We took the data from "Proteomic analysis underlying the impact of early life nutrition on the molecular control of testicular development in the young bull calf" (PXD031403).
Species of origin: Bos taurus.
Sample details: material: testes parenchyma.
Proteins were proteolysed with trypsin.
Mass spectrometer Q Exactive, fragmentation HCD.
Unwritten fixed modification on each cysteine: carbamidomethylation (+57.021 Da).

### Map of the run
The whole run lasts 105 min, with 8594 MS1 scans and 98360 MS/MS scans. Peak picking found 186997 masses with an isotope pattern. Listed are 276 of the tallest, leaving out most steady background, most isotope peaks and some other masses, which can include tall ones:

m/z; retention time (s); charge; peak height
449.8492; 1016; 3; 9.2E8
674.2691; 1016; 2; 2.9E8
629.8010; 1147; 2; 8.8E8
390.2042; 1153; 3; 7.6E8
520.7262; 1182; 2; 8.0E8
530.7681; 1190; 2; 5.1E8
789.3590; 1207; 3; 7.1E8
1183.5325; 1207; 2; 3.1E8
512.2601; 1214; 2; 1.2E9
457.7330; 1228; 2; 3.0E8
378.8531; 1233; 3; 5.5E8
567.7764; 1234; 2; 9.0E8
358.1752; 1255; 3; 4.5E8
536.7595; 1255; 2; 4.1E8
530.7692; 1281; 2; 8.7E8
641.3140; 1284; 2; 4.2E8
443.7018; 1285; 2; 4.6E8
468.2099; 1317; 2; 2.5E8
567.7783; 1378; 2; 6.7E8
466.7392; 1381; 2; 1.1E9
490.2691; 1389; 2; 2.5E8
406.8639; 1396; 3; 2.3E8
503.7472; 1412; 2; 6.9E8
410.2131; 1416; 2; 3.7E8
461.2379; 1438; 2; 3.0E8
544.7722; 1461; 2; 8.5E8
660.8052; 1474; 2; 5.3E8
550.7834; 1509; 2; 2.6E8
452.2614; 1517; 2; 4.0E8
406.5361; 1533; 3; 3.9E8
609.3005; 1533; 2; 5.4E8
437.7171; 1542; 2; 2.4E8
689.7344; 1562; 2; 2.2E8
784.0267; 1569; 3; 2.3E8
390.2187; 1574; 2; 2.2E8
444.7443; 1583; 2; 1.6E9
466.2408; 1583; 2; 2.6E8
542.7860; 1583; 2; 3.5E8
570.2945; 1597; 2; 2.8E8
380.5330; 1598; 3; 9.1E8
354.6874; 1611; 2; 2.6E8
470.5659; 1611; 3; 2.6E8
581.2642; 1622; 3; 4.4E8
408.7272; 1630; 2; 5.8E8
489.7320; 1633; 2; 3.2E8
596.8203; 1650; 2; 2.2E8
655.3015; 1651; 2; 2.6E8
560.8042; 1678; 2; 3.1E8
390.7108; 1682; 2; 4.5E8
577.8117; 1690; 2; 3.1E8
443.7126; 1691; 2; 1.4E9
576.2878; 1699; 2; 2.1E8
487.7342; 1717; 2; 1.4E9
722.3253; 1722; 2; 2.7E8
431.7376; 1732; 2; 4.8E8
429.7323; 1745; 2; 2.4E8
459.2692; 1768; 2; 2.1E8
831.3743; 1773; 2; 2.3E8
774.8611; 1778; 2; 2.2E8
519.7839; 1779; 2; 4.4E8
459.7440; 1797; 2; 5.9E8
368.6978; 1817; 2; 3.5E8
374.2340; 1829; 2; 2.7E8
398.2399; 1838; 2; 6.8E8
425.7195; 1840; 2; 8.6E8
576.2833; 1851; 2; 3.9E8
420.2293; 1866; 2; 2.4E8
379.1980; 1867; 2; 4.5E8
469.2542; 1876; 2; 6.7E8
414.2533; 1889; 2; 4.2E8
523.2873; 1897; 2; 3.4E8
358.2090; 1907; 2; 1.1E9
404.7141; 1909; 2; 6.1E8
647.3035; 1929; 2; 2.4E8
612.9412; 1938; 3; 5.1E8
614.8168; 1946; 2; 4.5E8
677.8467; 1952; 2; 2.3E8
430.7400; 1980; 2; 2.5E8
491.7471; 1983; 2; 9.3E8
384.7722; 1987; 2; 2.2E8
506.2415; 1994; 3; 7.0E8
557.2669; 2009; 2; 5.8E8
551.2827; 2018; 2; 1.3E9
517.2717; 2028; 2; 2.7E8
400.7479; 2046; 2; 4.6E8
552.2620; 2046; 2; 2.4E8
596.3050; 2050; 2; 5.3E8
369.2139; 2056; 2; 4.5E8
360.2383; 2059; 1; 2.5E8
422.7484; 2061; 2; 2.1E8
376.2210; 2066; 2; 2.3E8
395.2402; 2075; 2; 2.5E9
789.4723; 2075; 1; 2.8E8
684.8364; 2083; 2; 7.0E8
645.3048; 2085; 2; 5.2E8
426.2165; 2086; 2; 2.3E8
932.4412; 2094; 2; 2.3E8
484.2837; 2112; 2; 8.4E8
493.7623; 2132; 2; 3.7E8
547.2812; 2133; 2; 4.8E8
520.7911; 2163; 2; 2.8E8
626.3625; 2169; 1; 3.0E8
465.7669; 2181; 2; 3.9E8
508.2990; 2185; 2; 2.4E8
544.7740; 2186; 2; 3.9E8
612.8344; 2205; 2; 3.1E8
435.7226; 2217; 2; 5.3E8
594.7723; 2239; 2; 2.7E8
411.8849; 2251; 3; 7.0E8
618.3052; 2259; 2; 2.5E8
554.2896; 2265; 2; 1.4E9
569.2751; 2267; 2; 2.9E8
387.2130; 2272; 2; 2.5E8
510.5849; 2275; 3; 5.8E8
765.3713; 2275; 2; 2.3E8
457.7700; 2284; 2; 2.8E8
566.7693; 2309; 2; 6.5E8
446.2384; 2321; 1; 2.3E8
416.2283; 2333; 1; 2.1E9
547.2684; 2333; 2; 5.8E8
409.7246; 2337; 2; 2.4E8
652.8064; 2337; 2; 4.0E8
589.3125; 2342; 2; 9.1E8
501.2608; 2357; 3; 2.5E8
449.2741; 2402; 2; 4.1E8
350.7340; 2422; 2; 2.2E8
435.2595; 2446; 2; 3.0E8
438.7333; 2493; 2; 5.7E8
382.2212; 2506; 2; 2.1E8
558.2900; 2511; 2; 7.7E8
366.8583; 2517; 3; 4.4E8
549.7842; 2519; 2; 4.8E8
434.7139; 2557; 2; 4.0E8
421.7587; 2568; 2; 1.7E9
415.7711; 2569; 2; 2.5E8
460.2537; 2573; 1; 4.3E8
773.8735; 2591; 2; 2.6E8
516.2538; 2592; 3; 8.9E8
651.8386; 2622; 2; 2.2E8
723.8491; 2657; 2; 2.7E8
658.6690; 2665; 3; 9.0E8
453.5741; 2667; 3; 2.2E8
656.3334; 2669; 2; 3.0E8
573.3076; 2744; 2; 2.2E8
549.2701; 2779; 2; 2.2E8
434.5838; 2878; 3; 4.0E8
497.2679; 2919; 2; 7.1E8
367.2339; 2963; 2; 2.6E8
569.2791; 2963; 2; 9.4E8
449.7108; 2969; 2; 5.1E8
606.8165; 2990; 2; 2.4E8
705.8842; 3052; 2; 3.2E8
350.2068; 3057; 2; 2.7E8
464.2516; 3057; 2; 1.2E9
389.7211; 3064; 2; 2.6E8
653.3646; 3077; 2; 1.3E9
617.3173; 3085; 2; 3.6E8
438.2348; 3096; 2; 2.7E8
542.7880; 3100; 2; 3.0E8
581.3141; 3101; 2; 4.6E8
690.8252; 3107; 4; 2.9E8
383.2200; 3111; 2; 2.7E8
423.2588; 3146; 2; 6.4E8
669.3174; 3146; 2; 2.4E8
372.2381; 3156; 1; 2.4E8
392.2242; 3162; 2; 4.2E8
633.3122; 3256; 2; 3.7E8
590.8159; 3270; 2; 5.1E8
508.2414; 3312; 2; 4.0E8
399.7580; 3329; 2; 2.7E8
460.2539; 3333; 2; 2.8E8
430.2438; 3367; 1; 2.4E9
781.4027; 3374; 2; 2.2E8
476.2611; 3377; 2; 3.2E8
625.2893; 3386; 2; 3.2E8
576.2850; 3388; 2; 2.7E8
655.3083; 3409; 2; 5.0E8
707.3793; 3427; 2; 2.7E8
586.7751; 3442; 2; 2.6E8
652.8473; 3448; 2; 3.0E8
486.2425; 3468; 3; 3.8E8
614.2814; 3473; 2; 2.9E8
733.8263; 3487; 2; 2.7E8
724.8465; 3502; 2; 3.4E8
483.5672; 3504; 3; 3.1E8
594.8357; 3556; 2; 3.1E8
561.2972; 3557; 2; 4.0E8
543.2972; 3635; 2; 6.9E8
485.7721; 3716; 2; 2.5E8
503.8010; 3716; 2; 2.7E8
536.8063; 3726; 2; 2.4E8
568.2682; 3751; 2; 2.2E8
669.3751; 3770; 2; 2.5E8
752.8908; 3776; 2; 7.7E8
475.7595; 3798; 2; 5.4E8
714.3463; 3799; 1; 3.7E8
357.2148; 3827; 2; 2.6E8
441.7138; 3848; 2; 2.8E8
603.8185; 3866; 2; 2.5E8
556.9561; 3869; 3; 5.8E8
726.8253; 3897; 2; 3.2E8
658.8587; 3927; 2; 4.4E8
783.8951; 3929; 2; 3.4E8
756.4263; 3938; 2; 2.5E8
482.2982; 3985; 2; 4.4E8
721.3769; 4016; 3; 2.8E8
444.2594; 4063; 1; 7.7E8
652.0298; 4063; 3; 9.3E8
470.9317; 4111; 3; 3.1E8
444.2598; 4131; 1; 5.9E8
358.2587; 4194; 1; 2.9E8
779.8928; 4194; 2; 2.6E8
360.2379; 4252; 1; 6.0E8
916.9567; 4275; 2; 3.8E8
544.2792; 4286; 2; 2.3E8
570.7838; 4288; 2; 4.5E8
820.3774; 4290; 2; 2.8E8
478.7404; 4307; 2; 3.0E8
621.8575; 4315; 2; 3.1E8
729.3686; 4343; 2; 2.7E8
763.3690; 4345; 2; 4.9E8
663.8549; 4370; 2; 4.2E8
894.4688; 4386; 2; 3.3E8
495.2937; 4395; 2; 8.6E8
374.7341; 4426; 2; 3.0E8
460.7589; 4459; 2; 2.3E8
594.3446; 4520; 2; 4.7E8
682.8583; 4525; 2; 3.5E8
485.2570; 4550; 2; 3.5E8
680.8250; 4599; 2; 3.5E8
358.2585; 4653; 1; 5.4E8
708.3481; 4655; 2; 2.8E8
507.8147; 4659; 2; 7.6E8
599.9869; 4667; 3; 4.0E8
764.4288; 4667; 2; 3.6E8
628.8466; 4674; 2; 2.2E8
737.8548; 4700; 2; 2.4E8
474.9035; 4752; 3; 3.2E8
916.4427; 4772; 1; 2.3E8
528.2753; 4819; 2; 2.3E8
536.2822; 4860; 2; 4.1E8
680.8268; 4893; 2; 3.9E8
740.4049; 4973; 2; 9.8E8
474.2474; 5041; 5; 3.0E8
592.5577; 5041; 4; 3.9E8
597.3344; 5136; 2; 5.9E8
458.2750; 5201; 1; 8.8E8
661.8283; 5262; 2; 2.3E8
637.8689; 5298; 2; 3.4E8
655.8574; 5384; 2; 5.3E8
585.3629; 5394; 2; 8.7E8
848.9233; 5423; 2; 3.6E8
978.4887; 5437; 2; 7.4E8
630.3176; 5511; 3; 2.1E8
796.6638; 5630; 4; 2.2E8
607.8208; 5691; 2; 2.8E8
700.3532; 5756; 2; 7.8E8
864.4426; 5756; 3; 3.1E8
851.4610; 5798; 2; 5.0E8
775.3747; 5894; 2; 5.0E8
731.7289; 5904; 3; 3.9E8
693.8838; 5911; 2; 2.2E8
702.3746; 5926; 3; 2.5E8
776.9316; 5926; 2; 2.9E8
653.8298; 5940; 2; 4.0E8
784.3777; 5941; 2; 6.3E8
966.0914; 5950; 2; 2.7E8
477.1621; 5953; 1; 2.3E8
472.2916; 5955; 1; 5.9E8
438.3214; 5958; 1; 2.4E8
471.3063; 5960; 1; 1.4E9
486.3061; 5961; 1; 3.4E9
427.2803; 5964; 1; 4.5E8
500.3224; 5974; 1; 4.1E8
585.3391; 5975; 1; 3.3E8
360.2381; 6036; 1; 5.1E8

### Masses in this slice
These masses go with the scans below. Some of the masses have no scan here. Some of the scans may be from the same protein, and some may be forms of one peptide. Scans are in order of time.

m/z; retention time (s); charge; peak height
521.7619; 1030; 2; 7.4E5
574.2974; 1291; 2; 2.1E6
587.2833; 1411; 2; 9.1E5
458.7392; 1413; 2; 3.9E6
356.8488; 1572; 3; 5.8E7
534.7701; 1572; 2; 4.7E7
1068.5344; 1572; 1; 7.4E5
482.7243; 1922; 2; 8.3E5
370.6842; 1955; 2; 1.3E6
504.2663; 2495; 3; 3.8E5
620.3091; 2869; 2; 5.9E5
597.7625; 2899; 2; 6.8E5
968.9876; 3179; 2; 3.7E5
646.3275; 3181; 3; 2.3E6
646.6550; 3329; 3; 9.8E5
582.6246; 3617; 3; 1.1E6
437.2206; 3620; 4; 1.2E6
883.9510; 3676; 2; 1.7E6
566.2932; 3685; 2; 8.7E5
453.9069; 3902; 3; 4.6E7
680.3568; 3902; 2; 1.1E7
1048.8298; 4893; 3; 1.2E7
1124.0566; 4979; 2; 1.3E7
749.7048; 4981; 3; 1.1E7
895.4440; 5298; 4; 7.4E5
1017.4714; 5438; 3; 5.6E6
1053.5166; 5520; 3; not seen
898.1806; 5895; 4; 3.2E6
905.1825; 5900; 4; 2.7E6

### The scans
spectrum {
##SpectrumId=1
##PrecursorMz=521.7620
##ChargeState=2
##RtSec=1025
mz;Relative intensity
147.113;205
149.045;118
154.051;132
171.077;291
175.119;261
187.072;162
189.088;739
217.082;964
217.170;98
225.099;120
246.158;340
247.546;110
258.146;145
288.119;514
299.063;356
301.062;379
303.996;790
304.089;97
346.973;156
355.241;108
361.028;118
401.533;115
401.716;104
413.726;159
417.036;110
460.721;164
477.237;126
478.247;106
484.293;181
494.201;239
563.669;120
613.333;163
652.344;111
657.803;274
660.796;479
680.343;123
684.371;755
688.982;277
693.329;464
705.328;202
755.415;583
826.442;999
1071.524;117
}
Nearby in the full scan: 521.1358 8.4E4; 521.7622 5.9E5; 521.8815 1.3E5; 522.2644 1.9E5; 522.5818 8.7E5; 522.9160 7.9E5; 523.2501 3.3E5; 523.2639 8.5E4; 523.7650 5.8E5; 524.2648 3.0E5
Fragment assignments: {"y1 +K": 147.113, "y4 +SHL": 484.293, "y5 +E": 613.333, "y6 +A": 684.371, "y7 +A": 755.415, "y8 +A": 826.442, "y8²⁺": 413.726, "y9²⁺ +E": 478.247, "b2 +SE": 217.082, "b3 +A": 288.119, "a2": 189.088, "int(SH)": 225.099}
First choice: SEAAAESHLK
Assignment confidence: very high, 99%

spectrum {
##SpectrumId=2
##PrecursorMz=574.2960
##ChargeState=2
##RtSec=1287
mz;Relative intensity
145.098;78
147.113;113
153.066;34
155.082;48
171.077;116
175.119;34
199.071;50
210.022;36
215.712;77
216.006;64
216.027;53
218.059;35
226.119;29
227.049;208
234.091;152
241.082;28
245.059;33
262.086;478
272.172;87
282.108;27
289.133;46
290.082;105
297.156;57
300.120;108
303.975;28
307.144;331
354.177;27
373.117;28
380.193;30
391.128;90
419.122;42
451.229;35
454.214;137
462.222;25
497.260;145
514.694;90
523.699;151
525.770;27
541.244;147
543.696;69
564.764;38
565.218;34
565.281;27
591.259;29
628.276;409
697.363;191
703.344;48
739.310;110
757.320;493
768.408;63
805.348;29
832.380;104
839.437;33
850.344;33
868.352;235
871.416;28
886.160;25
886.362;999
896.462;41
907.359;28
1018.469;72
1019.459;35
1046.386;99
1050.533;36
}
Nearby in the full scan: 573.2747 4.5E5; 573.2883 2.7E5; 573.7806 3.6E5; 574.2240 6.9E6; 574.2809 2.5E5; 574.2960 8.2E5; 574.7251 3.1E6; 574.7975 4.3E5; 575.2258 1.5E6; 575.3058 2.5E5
Fragment assignments: {"y1 +R": 175.119, "y2 +P": 272.172, "y6": 697.363, "y7 +A": 768.408, "y8 +A": 839.437, "y9 +G": 896.462, "y10²⁺ +P": 497.260, "y11 +G": 1050.533, "y11²⁺": 525.770, "b2 +PG": 155.082, "b5 +PGA": 380.193, "b6 +A": 451.229}
First choice: PGPGAAPQAEPR
Assignment confidence: high, 90%

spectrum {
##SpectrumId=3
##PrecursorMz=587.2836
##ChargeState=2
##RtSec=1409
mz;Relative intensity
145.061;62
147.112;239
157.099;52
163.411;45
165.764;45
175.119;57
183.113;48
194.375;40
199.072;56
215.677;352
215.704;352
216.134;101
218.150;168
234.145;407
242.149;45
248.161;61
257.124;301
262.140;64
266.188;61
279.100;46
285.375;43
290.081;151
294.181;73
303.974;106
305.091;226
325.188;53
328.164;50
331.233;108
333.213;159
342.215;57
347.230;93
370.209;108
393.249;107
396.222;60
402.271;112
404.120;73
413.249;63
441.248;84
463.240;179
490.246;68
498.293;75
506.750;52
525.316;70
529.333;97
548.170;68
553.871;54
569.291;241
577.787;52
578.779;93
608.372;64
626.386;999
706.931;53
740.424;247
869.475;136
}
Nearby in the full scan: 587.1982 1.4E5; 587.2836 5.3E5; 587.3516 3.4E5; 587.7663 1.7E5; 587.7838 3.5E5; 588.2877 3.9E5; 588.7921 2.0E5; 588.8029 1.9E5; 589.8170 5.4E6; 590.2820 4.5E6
Fragment assignments: {"y1 +K": 147.112, "y2 +S": 234.145, "y3 +V": 333.213, "y5 +PV": 529.333, "y6 +P": 626.386, "y7 +N": 740.424, "y8 +E": 869.475, "b2 +SG": 145.061, "b3 +C": 305.091, "b5 +EN": 548.170, "y2-H2O": 216.134, "y6-H2O": 608.372, "y9-NH3²⁺": 506.750, "int(CE)": 290.081, "int(PPV)": 294.181, "int(PPVV)": 393.249, "int(CEN)": 404.120}
First choice: SGCENPPVVSK
Assignment confidence: very high, 99%

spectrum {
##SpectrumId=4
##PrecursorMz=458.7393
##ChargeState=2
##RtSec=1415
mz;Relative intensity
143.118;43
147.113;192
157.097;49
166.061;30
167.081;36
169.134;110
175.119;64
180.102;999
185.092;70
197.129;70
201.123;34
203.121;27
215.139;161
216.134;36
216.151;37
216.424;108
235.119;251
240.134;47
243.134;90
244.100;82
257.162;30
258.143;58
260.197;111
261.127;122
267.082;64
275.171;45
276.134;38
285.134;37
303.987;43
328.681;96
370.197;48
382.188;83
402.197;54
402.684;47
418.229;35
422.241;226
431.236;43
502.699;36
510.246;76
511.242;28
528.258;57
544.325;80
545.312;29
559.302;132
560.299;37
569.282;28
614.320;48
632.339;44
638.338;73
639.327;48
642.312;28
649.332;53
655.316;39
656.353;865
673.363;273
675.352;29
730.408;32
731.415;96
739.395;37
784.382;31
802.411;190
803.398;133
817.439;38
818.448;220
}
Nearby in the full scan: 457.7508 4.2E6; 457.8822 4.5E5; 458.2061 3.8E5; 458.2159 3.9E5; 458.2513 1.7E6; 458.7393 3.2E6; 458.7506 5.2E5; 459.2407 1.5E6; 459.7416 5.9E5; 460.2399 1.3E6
Fragment assignments: {"y1 +K": 147.113, "y2 +Q": 275.171, "y3 +F": 422.241, "y4 +H": 559.302, "y5 +P": 656.353, "y5²⁺": 328.681, "y6 +M(ox)": 803.398, "y6²⁺": 402.197, "b2 +IM(ox)": 261.127, "b5 +PHF": 642.312, "y2-H2O": 257.162, "y2-NH3": 258.143, "y5-NH3": 639.327, "y6-CH4SO": 739.395, "y6-CH4SO²⁺": 370.197, "b2-CH4SO": 197.129, "int(PHF)": 382.188, "int(PHFQ)": 510.246}
First choice: IM(ox)PHFQK
Assignment confidence: very high, 99%

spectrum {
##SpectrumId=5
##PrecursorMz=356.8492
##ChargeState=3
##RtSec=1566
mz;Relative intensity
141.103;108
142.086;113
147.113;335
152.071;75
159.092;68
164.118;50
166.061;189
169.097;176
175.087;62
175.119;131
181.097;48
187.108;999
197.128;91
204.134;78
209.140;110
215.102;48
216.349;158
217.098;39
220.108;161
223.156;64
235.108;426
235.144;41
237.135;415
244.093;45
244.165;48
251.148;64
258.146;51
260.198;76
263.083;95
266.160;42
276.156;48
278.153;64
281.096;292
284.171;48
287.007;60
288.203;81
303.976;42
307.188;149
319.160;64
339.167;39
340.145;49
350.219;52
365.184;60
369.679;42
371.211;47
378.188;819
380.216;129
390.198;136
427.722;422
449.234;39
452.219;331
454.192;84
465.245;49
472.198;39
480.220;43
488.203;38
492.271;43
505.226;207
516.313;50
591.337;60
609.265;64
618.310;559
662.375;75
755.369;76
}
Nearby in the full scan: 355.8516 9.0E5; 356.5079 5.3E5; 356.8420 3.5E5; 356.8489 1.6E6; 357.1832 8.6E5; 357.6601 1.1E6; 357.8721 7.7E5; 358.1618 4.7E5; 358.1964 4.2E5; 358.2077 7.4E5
Fragment assignments: {"y1 +K": 147.113, "y2 +E": 276.156, "y3 +N": 390.198, "y4 +D": 505.226, "y5 +I": 618.310, "y6 +H": 755.369, "y6²⁺": 378.188, "y7²⁺ +V": 427.722, "b2 +DV": 215.102, "y2-H2O": 258.146, "y4-NH3": 488.203, "y6-NH3²⁺": 369.679, "a2": 187.108, "int(VH-CO)": 209.140, "int(HI-CO)": 223.156, "int(VH)": 237.135, "int(NE)": 244.093, "int(HI)": 251.148, "int(VHI)": 350.219, "int(VHID)": 465.245, "int(HIDN)": 480.220}
First choice: DVVHIDNEK
Assignment confidence: very high, 99%

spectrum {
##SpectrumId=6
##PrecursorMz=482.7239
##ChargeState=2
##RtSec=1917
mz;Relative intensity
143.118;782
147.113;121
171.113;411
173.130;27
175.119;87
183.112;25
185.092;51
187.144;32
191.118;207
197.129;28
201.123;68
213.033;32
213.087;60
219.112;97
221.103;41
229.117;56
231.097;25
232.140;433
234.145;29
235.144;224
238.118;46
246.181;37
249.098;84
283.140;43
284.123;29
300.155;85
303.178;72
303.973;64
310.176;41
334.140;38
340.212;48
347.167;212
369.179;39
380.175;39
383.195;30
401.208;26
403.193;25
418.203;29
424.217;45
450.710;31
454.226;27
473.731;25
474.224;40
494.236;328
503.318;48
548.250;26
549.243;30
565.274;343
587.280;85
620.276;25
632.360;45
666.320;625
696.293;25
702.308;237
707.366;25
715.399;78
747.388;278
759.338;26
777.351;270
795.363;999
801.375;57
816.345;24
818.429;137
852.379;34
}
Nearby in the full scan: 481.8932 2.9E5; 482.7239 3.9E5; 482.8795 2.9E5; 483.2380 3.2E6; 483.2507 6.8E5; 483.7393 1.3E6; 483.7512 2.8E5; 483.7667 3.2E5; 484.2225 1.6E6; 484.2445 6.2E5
Fragment assignments: {"y1 +K": 147.113, "y2 +Y": 310.176, "y4 +GG": 424.217, "y5 +Y": 587.280, "y6 +D": 702.308, "y7 +V": 801.375, "a2": 235.144}
First choice: YVDYGGYK
Assignment confidence: high, 90%
Probable second peptide in the scan: FADEGTVVK [z=2] - b2 219.112, y2 246.181, b3 334.140, y5 503.318, y6 632.360, y7 747.388

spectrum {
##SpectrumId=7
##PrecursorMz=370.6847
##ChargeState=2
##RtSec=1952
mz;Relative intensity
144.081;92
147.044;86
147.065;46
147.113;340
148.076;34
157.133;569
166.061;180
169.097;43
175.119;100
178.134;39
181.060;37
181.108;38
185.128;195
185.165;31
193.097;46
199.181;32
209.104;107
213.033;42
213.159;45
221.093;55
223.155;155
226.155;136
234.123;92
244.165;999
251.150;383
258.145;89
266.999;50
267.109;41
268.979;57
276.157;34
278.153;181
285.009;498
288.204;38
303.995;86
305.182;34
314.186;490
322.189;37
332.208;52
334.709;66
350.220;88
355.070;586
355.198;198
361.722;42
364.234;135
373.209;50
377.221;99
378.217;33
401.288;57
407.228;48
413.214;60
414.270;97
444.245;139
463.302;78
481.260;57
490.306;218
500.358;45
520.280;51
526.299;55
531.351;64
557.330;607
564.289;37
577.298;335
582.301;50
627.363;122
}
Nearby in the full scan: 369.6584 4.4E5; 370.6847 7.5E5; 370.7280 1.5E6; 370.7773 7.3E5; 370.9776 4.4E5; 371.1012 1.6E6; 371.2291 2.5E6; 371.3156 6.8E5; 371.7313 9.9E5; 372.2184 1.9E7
Fragment assignments: nothing assigned
First choice: unidentified

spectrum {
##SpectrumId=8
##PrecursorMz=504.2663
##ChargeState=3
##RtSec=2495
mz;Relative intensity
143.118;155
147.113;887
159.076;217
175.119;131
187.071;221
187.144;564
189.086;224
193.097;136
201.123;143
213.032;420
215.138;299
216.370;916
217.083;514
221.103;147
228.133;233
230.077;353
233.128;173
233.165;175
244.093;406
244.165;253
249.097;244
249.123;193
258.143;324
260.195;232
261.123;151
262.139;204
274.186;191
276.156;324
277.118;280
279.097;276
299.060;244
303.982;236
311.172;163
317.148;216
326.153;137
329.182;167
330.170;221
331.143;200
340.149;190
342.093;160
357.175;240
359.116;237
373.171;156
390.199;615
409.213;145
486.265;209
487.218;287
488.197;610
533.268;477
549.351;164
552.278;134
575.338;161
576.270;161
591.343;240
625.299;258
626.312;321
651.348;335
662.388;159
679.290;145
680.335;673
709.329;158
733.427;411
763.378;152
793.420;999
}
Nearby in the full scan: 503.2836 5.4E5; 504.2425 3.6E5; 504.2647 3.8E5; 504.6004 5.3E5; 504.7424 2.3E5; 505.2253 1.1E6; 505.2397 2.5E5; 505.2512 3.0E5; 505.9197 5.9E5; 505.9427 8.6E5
Fragment assignments: {"y1 +K": 147.113, "y5": 591.343, "y6 +A": 662.388, "y7 +A": 733.427, "b5": 679.290, "b5²⁺": 340.149, "y2-NH3": 201.123, "b2-H2O": 249.097, "b5-H2O²⁺": 331.143}
First choice: EHFQHVAAPYIAK
Assignment confidence: high, 90%

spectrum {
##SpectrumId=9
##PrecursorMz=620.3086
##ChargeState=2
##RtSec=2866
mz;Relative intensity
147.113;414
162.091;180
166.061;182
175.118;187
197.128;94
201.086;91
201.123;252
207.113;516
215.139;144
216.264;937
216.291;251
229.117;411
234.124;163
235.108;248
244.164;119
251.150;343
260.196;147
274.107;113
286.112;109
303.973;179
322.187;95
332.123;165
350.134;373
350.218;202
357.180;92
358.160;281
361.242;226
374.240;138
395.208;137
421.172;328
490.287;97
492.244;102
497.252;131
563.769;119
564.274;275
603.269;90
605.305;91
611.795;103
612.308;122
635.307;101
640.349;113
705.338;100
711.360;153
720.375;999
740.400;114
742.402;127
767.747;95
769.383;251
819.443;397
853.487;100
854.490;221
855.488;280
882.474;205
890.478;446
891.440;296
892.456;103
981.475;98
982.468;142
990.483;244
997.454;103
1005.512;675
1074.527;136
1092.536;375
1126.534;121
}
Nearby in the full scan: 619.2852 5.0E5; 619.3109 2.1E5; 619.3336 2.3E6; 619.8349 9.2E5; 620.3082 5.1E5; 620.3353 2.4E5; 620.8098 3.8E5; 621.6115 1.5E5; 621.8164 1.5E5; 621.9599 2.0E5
Fragment assignments: {"y1 +K": 147.113, "y2 +L": 260.196, "y3 +T": 361.242, "y4 +E": 490.287, "y6 +TE": 720.375, "y7 +V": 819.443, "y8 +A": 890.478, "y9 +D": 1005.512, "y10 +S": 1092.536, "b2 +FS": 235.108, "b3 +D": 350.134, "b4 +A": 421.172, "y10-H2O": 1074.527, "b3-H2O": 332.123, "b6-H2O": 603.269, "a2": 207.113, "precursor-NH3²⁺": 611.795, "int(TL-H2O)": 197.128, "int(VT)": 201.123, "int(TL)": 215.139}
First choice: FSDAVTEETLK
Assignment confidence: very high, 99%

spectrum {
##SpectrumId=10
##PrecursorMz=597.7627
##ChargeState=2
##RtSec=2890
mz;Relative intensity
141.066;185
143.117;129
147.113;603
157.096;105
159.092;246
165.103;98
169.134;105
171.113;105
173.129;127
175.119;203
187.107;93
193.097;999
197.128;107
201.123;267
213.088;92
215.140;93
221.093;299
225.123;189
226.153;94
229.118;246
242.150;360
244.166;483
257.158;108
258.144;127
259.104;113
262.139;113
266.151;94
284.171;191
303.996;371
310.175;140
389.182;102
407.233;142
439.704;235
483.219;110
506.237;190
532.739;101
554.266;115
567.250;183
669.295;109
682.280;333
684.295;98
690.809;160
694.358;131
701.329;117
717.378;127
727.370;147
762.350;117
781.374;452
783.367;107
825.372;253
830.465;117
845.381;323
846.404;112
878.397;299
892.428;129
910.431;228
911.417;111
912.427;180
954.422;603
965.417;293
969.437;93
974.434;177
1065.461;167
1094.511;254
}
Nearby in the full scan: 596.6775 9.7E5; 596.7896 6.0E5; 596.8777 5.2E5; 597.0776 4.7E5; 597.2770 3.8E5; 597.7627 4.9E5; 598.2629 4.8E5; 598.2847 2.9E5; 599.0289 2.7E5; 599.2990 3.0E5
Fragment assignments: {"y1 +K": 147.113, "y3 +LM(ox)": 407.233, "y4 +M(ox)": 554.266, "y8": 974.434, "b2 +GY": 221.093, "y6-CH4SO": 694.358, "y8-CH4SO": 910.431, "a2": 193.097}
First choice: GYESGFM(ox)LM(ox)K
Assignment confidence: very high, 99%

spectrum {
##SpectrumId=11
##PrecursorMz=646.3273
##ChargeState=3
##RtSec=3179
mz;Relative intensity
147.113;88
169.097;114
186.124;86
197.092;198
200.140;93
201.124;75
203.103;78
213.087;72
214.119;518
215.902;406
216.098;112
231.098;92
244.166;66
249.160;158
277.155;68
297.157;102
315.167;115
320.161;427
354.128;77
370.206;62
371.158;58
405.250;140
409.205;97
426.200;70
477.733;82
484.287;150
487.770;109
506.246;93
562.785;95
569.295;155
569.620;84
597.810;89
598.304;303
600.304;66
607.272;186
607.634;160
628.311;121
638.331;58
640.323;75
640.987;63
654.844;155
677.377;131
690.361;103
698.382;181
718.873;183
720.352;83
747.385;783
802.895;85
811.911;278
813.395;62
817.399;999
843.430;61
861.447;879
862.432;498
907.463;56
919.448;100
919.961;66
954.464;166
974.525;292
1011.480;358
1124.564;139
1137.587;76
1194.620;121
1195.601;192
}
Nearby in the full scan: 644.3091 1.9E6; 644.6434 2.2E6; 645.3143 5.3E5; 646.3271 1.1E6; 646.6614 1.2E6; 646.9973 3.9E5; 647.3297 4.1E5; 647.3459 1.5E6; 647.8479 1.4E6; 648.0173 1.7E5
Fragment assignments: {"y6": 607.272, "y7 +L": 720.352, "y8 +P": 817.399, "y8²⁺": 409.205, "y9 +H": 954.464, "y9²⁺": 477.733, "y10 +G": 1011.480, "y10²⁺": 506.246, "y11 +L": 1124.564, "y11²⁺": 562.785, "y12 +A": 1195.601, "y12²⁺": 598.304, "y13²⁺ +I": 654.844, "y14²⁺ +A": 690.361, "y15²⁺ +G": 718.873, "y16²⁺ +G": 747.385, "y17²⁺ +E": 811.911, "y18²⁺ +T": 862.432, "y19²⁺ +N": 919.448, "b2 +VN": 214.119, "b3 +T": 315.167, "y4-H2O²⁺": 231.098, "y17-H2O²⁺": 802.895, "b2-NH3": 197.092, "b3-H2O": 297.157, "b4-H2O": 426.200, "b13-H2O²⁺": 600.304, "a2": 186.124, "precursor-H2O³⁺": 640.323, "int(NT)": 216.098}
First choice: VNTEGGAIALGHPLGASGCR
Assignment confidence: very high, 99%

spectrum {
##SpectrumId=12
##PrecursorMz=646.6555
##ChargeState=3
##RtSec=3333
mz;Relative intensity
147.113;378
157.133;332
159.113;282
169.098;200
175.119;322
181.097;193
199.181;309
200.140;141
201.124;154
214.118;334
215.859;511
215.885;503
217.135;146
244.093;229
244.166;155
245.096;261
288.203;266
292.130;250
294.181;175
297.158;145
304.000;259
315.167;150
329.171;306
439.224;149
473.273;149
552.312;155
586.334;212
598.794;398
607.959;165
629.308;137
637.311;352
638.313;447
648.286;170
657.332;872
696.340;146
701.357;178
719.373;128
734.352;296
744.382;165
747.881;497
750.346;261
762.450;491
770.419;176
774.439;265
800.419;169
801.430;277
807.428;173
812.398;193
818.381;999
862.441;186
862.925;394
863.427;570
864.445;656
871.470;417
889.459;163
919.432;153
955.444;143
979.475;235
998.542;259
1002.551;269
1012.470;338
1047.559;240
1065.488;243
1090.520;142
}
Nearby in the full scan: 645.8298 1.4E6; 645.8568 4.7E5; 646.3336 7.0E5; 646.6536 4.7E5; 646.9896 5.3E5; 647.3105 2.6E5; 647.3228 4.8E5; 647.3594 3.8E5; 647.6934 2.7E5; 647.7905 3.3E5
Fragment assignments: nothing assigned
First choice: not identified

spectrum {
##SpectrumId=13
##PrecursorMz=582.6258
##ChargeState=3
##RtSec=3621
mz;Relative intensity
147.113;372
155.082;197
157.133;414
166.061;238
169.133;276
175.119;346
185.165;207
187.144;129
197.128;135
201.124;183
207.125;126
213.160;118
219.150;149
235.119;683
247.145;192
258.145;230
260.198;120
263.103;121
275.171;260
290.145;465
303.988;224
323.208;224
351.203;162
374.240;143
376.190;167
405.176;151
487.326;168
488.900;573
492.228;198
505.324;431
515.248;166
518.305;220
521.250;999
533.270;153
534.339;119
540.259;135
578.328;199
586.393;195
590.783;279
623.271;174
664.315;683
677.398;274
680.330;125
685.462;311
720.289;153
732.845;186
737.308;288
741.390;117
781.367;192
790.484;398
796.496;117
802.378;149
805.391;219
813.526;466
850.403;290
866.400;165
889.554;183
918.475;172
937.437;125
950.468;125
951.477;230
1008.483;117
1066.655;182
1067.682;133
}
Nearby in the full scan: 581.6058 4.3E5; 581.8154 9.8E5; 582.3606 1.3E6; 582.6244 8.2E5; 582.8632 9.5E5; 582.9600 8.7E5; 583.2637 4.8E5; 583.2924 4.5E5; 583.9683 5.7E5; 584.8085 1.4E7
Fragment assignments: {"y1 +R": 175.119, "y2 +D": 290.145, "y3 +D": 405.176, "y4 +K": 533.270, "y5 +F": 680.330, "y6²⁺ +A": 376.190, "y7 +D": 866.400, "y8 +A": 937.437, "y9 +A": 1008.483, "y10²⁺ +A": 540.259, "y11²⁺ +T": 590.783, "y12²⁺ +F": 664.315, "y13²⁺ +H": 732.845, "y13³⁺": 488.900, "y14²⁺ +P": 781.367, "y14³⁺": 521.250, "a2": 157.133}
First choice: AIPHFTAAADAFKDDR
Assignment confidence: very high, 99%

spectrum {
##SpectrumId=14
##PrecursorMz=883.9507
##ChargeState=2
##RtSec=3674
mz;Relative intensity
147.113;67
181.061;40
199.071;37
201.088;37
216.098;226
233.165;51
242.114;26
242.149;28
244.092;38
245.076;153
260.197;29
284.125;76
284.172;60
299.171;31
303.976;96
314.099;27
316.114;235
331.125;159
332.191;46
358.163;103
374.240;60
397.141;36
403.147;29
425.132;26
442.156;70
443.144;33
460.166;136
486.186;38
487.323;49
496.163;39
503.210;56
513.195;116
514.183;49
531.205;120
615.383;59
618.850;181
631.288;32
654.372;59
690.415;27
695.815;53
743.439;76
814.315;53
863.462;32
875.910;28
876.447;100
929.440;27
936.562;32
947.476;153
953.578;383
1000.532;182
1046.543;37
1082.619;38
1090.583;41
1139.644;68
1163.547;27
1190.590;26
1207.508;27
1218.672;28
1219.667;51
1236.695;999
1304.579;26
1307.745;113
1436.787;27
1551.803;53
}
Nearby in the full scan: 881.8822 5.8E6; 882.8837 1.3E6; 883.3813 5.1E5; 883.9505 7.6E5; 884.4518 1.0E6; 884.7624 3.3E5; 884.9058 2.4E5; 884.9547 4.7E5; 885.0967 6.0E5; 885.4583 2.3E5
Fragment assignments: {"y1 +K": 147.113, "y2 +L": 260.197, "y3 +N": 374.240, "y4 +L": 487.323, "y5 +Q": 615.383, "y6 +Q": 743.439, "y8 +PI": 953.578, "y9 +E": 1082.619, "y10 +G": 1139.644, "y11 +P": 1236.695, "y11²⁺": 618.850, "y12²⁺ +A": 654.372, "y13 +E": 1436.787, "y14 +D": 1551.803, "b2 +SQ": 216.098, "b3 +D": 331.125, "b4 +E": 460.166, "b5 +A": 531.205, "b8 +PGE": 814.315, "y11-NH3": 1219.667, "b2-NH3": 199.071, "b3-NH3": 314.099, "b4-H2O": 442.156, "b4-NH3": 443.144, "b5-H2O": 513.195, "b5-NH3": 514.183, "a5": 503.210, "int(EA)": 201.088, "int(IQ)": 242.149, "int(QD)": 244.092, "int(DE)": 245.076, "int(PGE)": 284.125, "int(DEA)": 316.114}
First choice: SQDEAPGEPIQQLNLK
Assignment confidence: very high, 99%
Probable second peptide in the scan: GLQVDLHSDGPAAEDTVASEQSLGQK [z=3] - b3 299.171, y3 332.191, y8 876.447, y9 947.476, y10 1046.543

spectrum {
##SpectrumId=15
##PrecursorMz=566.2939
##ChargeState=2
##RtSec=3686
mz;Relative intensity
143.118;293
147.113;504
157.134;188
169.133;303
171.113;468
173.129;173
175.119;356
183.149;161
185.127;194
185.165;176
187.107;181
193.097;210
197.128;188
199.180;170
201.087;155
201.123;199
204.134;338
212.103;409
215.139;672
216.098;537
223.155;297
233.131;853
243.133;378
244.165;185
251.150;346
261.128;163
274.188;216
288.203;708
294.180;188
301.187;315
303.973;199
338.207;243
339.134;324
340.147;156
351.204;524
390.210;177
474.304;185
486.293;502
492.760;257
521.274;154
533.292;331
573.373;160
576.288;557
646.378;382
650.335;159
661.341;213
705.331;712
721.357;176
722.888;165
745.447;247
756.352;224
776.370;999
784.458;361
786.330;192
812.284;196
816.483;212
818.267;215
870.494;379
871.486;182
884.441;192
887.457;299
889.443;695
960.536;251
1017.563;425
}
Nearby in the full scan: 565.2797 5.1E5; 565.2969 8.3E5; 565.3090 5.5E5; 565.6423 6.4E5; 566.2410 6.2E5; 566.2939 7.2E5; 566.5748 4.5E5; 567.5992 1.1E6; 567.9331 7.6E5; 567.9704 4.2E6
Fragment assignments: {"y1 +R": 175.119, "y3 +QS": 390.210, "y4 +W": 576.288, "y5 +E": 705.331, "y6 +A": 776.370, "y7 +L": 889.443, "b2 +EL": 243.133, "y8-H2O²⁺": 492.760, "b3-H2O": 338.207, "a2": 215.139}
First choice: ELLAEWQSR
Assignment confidence: very high, 99%

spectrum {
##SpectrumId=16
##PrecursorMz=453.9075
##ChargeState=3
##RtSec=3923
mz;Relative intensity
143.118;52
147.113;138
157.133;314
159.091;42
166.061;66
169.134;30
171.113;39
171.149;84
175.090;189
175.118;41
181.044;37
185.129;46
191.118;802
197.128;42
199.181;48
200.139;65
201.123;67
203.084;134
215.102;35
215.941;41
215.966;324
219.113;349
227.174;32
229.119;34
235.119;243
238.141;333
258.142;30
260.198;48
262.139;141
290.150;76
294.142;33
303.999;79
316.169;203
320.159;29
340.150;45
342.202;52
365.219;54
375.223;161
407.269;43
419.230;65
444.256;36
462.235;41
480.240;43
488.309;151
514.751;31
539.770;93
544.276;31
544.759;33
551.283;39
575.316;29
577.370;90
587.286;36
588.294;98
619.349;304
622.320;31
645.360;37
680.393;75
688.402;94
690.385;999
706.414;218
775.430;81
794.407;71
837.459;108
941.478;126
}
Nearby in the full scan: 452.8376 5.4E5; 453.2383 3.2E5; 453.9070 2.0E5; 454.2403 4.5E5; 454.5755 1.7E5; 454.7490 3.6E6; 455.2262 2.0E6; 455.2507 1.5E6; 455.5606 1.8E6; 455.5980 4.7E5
Compared with scan 13, the neutral mass is about 386.15 Da lighter. Shifted by that mass, divided by the ion's charge: that scan's y4 to 147.113 (y1 here), y8 to 551.283 (y5 here), y9 to 622.320 (y6 here), y13²⁺ to 539.770 (y10²⁺ here), y14²⁺ to 588.294 (y11²⁺ here).
Fragment assignments: {"y1 +K": 147.113, "y3 +AF": 365.219, "y5 +AD": 551.283, "y6 +A": 622.320, "y8 +TA": 794.407, "y9 +F": 941.478, "y10²⁺ +H": 539.770, "y11²⁺ +P": 588.294, "b2 +AI": 185.129, "y4-H2O": 462.235, "a2": 157.133}
First choice: AIPHFTAAADAFK
Assignment confidence: high, 90%
Probable second peptide in the scan: AFAMIIDK [z=2] - b2 219.113, y2 262.139, b3 290.150, y3 375.223, y4 488.309, y5 619.349, y6 690.385, y7 837.459

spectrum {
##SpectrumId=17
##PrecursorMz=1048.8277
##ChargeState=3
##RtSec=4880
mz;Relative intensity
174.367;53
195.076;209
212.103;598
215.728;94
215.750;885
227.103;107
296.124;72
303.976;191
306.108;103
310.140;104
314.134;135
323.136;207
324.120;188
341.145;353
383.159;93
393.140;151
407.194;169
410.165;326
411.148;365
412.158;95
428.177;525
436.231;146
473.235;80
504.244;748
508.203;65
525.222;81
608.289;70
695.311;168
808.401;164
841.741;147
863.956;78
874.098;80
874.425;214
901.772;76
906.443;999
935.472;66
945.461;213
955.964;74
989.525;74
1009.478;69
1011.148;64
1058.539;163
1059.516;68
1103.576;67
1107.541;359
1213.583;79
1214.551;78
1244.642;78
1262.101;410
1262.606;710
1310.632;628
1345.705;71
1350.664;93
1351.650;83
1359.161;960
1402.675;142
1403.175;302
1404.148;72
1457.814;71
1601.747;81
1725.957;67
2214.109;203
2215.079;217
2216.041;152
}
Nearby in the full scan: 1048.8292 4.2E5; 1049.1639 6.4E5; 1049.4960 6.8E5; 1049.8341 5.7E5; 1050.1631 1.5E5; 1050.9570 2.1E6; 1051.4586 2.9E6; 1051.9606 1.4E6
Fragment assignments: {"y3 +NFR": 436.231, "y5 +GD": 608.289, "y6 +S": 695.311, "y7 +L": 808.401, "y8 +H": 945.461, "y8²⁺": 473.235, "y9 +L": 1058.539, "y11 +SV": 1244.642, "y12 +T": 1345.705, "y19": 2214.109, "y19²⁺": 1107.541, "y21²⁺ +PD": 1213.583, "y22²⁺ +P": 1262.101, "y23²⁺ +P": 1310.632, "y24²⁺ +P": 1359.161, "y25²⁺ +S": 1402.675, "b2 +NP": 212.103, "b3 +E": 341.145, "b4 +S": 428.177, "b5 +P": 525.222, "y5-NH3²⁺": 296.124, "y24-NH3²⁺": 1350.664, "b2-NH3": 195.076, "b3-H2O": 323.136, "b3-NH3": 324.120, "b4-H2O": 410.165, "b4-NH3": 411.148, "b5-NH3": 508.203, "b26-H2O²⁺": 1403.175, "int(PE)": 227.103, "int(PPD)": 310.140, "int(PES)": 314.134, "int(PPPD)": 407.194, "y22²⁺ 13C": 1262.606}
First choice: NPESPPPPDPAWEEQQTSVLHLSGDNFR
Assignment confidence: very high, 99%

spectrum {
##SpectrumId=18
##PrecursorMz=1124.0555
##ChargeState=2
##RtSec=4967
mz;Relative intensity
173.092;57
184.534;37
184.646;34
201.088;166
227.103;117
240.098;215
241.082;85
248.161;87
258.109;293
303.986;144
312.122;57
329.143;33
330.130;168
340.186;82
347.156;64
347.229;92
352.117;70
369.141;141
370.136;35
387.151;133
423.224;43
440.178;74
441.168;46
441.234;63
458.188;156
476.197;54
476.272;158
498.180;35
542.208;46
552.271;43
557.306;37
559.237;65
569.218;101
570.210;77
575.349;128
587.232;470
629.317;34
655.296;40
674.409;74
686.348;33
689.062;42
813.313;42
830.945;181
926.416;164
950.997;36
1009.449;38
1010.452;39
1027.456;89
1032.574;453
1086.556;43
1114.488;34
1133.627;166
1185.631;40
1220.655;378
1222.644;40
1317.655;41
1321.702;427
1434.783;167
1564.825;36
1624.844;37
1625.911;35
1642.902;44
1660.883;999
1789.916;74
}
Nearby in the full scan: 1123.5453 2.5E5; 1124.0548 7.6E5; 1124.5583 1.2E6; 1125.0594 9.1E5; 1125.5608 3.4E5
Fragment assignments: {"y2 +TK": 248.161, "y3 +V": 347.229, "y4 +E": 476.272, "y6 +VV": 674.409, "y9 +PNF": 1032.574, "y10 +T": 1133.627, "y11 +S": 1220.655, "y12 +T": 1321.702, "y13 +L": 1434.783, "y15 +PE": 1660.883, "y15²⁺": 830.945, "y16 +E": 1789.916, "b2 +AE": 201.088, "b3 +E": 330.130, "b4 +Q": 458.188, "b5 +E": 587.232, "b8 +PEL": 926.416, "b9 +T": 1027.456, "b10 +S": 1114.488, "b3-H2O": 312.122, "b4-H2O": 440.178, "b5-H2O": 569.218, "b5-NH3": 570.210, "b9-H2O": 1009.449, "a2": 173.092, "a5": 559.237, "int(EP)": 227.103, "int(EQ-H2O)": 240.098, "int(EQ)": 258.109, "int(PEL)": 340.186, "int(EEQ-H2O)": 369.141, "int(EEQ)": 387.151, "int(PELT)": 441.234, "int(PNFVV)": 557.306, "int(PELTST)": 629.317, "int(PNFVVE)": 686.348, "b9-H2O 13C": 1010.452}
First choice: AEEQEPELTSTPNFVVEVTK
Assignment confidence: very high, 99%

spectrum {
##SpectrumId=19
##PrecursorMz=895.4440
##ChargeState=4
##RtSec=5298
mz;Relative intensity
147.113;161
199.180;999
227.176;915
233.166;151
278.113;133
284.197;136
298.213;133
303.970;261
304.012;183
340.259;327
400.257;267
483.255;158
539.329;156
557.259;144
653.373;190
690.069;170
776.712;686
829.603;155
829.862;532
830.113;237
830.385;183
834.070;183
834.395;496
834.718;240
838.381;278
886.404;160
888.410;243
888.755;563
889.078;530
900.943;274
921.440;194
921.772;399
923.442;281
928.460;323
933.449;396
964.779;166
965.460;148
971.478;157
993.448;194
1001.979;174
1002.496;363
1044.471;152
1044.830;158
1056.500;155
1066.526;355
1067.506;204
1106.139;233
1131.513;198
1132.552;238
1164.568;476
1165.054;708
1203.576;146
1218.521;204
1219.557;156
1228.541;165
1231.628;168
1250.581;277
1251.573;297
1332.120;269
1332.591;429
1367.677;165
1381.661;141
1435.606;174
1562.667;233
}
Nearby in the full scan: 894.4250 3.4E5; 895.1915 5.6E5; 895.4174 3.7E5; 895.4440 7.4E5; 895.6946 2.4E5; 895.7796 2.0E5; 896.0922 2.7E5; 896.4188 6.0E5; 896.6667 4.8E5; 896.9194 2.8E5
Fragment assignments: {"y5": 539.329, "y6 +N": 653.373, "y16²⁺": 933.449, "y17²⁺ +H": 1001.979, "y20²⁺ +PEV": 1164.568, "y20³⁺": 776.712, "y22²⁺ +GD": 1250.581, "y22³⁺": 834.070, "y23²⁺ +Y": 1332.120, "y23³⁺": 888.410, "y24²⁺ +V": 1381.661, "y24³⁺": 921.440, "y26³⁺ +SE": 993.448, "b2 +LL": 227.176, "b3 +L": 340.259, "b12-H2O": 1231.628, "b21-H2O²⁺": 1132.552, "a2": 199.180, "int(LLA)": 298.213, "y24³⁺ 13C": 921.772}
First choice: LLLASTSEVYGDPEVHPQTEDYWGHVNPIGPR selected as M+2
Assignment confidence: high, 90%

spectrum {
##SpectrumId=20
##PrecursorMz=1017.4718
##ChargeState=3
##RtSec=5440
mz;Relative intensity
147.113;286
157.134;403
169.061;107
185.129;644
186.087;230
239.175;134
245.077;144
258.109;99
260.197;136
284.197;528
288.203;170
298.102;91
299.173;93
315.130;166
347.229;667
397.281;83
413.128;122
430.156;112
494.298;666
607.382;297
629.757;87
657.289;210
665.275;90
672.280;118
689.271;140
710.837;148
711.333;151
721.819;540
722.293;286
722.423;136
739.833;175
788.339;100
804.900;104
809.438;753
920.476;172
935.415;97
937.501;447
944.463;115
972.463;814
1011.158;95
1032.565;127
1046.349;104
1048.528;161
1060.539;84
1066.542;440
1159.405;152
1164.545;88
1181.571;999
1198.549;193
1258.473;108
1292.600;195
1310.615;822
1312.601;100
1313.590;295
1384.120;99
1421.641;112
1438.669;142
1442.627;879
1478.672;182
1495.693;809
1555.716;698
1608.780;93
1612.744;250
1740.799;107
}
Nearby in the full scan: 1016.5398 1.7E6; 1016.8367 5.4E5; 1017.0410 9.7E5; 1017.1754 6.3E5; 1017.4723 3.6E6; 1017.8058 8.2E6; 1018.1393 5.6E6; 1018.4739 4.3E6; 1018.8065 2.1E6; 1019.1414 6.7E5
Fragment assignments: nothing assigned
First choice: unidentified

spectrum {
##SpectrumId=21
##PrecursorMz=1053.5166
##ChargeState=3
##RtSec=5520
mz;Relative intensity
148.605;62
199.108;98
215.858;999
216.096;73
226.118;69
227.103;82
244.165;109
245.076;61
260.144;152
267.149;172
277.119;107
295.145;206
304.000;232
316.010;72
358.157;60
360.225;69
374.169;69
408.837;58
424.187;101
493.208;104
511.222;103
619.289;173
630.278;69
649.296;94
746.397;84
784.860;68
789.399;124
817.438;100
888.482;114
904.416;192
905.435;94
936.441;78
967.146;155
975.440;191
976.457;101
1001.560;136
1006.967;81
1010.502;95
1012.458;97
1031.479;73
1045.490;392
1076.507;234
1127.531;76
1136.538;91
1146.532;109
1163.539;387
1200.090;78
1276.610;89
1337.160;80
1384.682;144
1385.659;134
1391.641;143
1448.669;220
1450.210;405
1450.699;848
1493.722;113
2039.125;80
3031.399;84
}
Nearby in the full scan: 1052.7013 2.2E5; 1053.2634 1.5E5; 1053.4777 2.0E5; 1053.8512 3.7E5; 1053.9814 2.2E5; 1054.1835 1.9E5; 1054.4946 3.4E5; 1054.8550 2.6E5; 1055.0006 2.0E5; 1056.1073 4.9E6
Fragment assignments: {"y3 +VNK": 360.225, "y7": 746.397, "y8 +A": 817.438, "y9 +A": 888.482, "y10 +L": 1001.560, "y27²⁺": 1337.160, "y29²⁺ +PE": 1450.210, "y29³⁺": 967.146, "b2 +MK": 260.144, "y19-NH3²⁺": 905.435, "b22-NH3²⁺": 1127.531, "b28-NH3²⁺": 1391.641, "y29²⁺ 13C": 1450.699}
First choice: MKPEFESAAEVLHGEGDSSGVLAAVDATVNK
Assignment confidence: low, 60%

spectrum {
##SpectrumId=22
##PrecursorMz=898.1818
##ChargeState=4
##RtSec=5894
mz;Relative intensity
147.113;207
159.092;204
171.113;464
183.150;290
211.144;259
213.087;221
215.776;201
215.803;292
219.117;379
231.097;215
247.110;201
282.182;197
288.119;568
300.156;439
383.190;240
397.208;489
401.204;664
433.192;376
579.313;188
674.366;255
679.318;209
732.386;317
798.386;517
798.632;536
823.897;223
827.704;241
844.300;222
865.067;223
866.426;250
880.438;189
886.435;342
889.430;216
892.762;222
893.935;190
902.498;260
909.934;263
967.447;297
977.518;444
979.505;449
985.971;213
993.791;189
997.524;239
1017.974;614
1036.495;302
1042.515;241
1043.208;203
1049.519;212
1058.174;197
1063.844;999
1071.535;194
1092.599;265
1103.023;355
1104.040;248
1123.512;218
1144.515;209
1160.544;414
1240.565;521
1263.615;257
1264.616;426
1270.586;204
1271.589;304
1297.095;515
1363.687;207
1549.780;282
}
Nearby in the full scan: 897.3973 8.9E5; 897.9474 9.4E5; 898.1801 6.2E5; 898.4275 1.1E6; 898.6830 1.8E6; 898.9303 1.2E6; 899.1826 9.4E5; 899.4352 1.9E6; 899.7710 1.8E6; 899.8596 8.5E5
Fragment assignments: {"y1 +K": 147.113, "y7": 732.386, "y9 +GI": 902.498, "y10 +M(ox)": 1049.519, "y16²⁺": 909.934, "y17²⁺ +D": 967.447, "y18²⁺ +T": 1017.974, "y20²⁺ +GL": 1103.023, "y21²⁺ +D": 1160.544, "y22²⁺ +C": 1240.565, "y23²⁺ +L": 1297.095, "y23³⁺": 865.067, "y27³⁺": 993.791, "y29³⁺ +PL": 1063.844, "b2 +IG": 171.113, "b3 +E": 300.156, "b4 +T": 401.204, "b10": 997.524, "y18-CH4SO²⁺": 985.971, "b4-H2O": 383.190, "b9-H2O": 866.426, "b10-H2O": 979.505, "b11-H2O": 1092.599, "precursor-NH3⁴⁺": 893.935, "int(PL-CO)": 183.150, "int(PL)": 211.144, "int(ET-H2O)": 213.087, "int(ET)": 231.097, "int(PLA)": 282.182, "int(GET)": 288.119, "int(PLAD)": 397.208}
First choice: IGETPLADSILCDGLTDAFHNYHM(ox)GITAENVAK
Assignment confidence: high, 90%

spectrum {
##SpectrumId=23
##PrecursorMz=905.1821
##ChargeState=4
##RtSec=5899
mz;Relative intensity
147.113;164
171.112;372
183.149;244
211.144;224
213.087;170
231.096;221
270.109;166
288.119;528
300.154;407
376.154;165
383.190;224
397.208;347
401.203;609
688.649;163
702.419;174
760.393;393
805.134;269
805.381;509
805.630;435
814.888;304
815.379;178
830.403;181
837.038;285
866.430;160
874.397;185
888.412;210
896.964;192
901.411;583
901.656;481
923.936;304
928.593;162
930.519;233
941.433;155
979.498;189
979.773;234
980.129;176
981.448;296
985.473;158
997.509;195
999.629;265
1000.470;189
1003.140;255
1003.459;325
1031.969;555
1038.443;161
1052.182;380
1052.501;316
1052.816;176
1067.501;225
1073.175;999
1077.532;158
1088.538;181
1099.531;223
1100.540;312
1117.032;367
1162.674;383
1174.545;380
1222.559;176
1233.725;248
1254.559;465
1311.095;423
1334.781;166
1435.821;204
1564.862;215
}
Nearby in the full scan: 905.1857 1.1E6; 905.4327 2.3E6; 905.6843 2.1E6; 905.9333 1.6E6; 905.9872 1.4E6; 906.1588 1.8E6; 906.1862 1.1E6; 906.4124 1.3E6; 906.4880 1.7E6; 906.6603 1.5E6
Fragment assignments: {"y7": 760.393, "y10 +M(ox)GI": 1077.532, "y14²⁺": 814.888, "y15²⁺ +F": 888.412, "y16²⁺ +A": 923.936, "y17²⁺ +D": 981.448, "y18²⁺ +T": 1031.969, "y20²⁺ +GL": 1117.032, "y21²⁺ +D": 1174.545, "y22²⁺ +C": 1254.559, "y23²⁺ +L": 1311.095, "y23³⁺": 874.397, "y27³⁺": 1003.140, "y29³⁺ +PL": 1073.175, "b2 +IG": 171.112, "b3 +E": 300.154, "b4 +T": 401.203, "b10": 997.509, "y22-CH4SO²⁺": 1222.559, "b4-H2O": 383.190, "b9-H2O": 866.430, "b10-H2O": 979.498, "int(PL-CO)": 183.149, "int(PL)": 211.144, "int(ET-H2O)": 213.087, "int(ET)": 231.096, "int(GET-H2O)": 270.109, "int(GET)": 288.119, "int(PLAD)": 397.208}
First choice: IGETPLADSILCDGLTDAFHNYHM(ox)GITAENVAR
Assignment confidence: high, 90%

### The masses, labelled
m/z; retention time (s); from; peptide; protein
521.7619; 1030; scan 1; SEAAAESHLK; PDIA5
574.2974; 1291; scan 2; PGPGAAPQAEPR; SLC38A10
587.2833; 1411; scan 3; SGCENPPVVSK; TOX4
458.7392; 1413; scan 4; IM(ox)PHFQK; PDIA5
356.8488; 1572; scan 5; DVVHIDNEK; PDIA5
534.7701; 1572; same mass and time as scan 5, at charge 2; DVVHIDNEK; PDIA5
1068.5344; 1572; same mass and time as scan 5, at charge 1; DVVHIDNEK; PDIA5
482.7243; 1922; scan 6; YVDYGGYK; AKAP1
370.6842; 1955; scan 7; unlabelled; -
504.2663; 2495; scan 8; EHFQHVAAPYIAK; ADNP
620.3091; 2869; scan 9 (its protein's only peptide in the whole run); FSDAVTEETLK; OGFOD1 (rests on one peptide)
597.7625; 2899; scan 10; GYESGFM(ox)LM(ox)K; FBN3
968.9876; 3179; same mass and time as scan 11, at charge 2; VNTEGGAIALGHPLGASGCR; ACAT2
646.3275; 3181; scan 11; VNTEGGAIALGHPLGASGCR; ACAT2
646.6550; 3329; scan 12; unlabelled; -
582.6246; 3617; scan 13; AIPHFTAAADAFKDDR; PDIA5
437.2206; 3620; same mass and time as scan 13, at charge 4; AIPHFTAAADAFKDDR; PDIA5
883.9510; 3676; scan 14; SQDEAPGEPIQQLNLK; FERMT3
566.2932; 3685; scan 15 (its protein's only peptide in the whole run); ELLAEWQSR; TMC6 (rests on one peptide)
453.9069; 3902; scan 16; AIPHFTAAADAFK; PDIA5
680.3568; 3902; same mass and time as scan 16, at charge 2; AIPHFTAAADAFK; PDIA5
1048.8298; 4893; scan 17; NPESPPPPDPAWEEQQTSVLHLSGDNFR; PDIA5
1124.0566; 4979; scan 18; AEEQEPELTSTPNFVVEVTK; C1QBP
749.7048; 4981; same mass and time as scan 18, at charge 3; AEEQEPELTSTPNFVVEVTK; C1QBP
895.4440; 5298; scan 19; LLLASTSEVYGDPEVHPQTEDYWGHVNPIGPR selected as M+2; UXS1
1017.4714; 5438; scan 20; unlabelled; -
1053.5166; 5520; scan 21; MKPEFESAAEVLHGEGDSSGVLAAVDATVNK (uncertain); PDIA5, if the peptide is right
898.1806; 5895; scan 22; IGETPLADSILCDGLTDAFHNYHM(ox)GITAENVAK; ACAT2
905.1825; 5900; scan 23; IGETPLADSILCDGLTDAFHNYHM(ox)GITAENVAR; a variant or close relative of ACAT2

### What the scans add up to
- Scans 1, 4, 5, 13, 16 and 17: 6 peptides of Protein disulfide-isomerase A5 (PDIA5, Q2KIL5). These scans cover residues 58-67, 154-162, 190-196, 383-410 and 434-449 of its 521 residues. Scan 21 may belong here too.
- Scans 11, 22 and 23: 3 peptides of Acetyl-CoA acetyltransferase 2 (ACAT2, Q17QI3) or of its close relatives.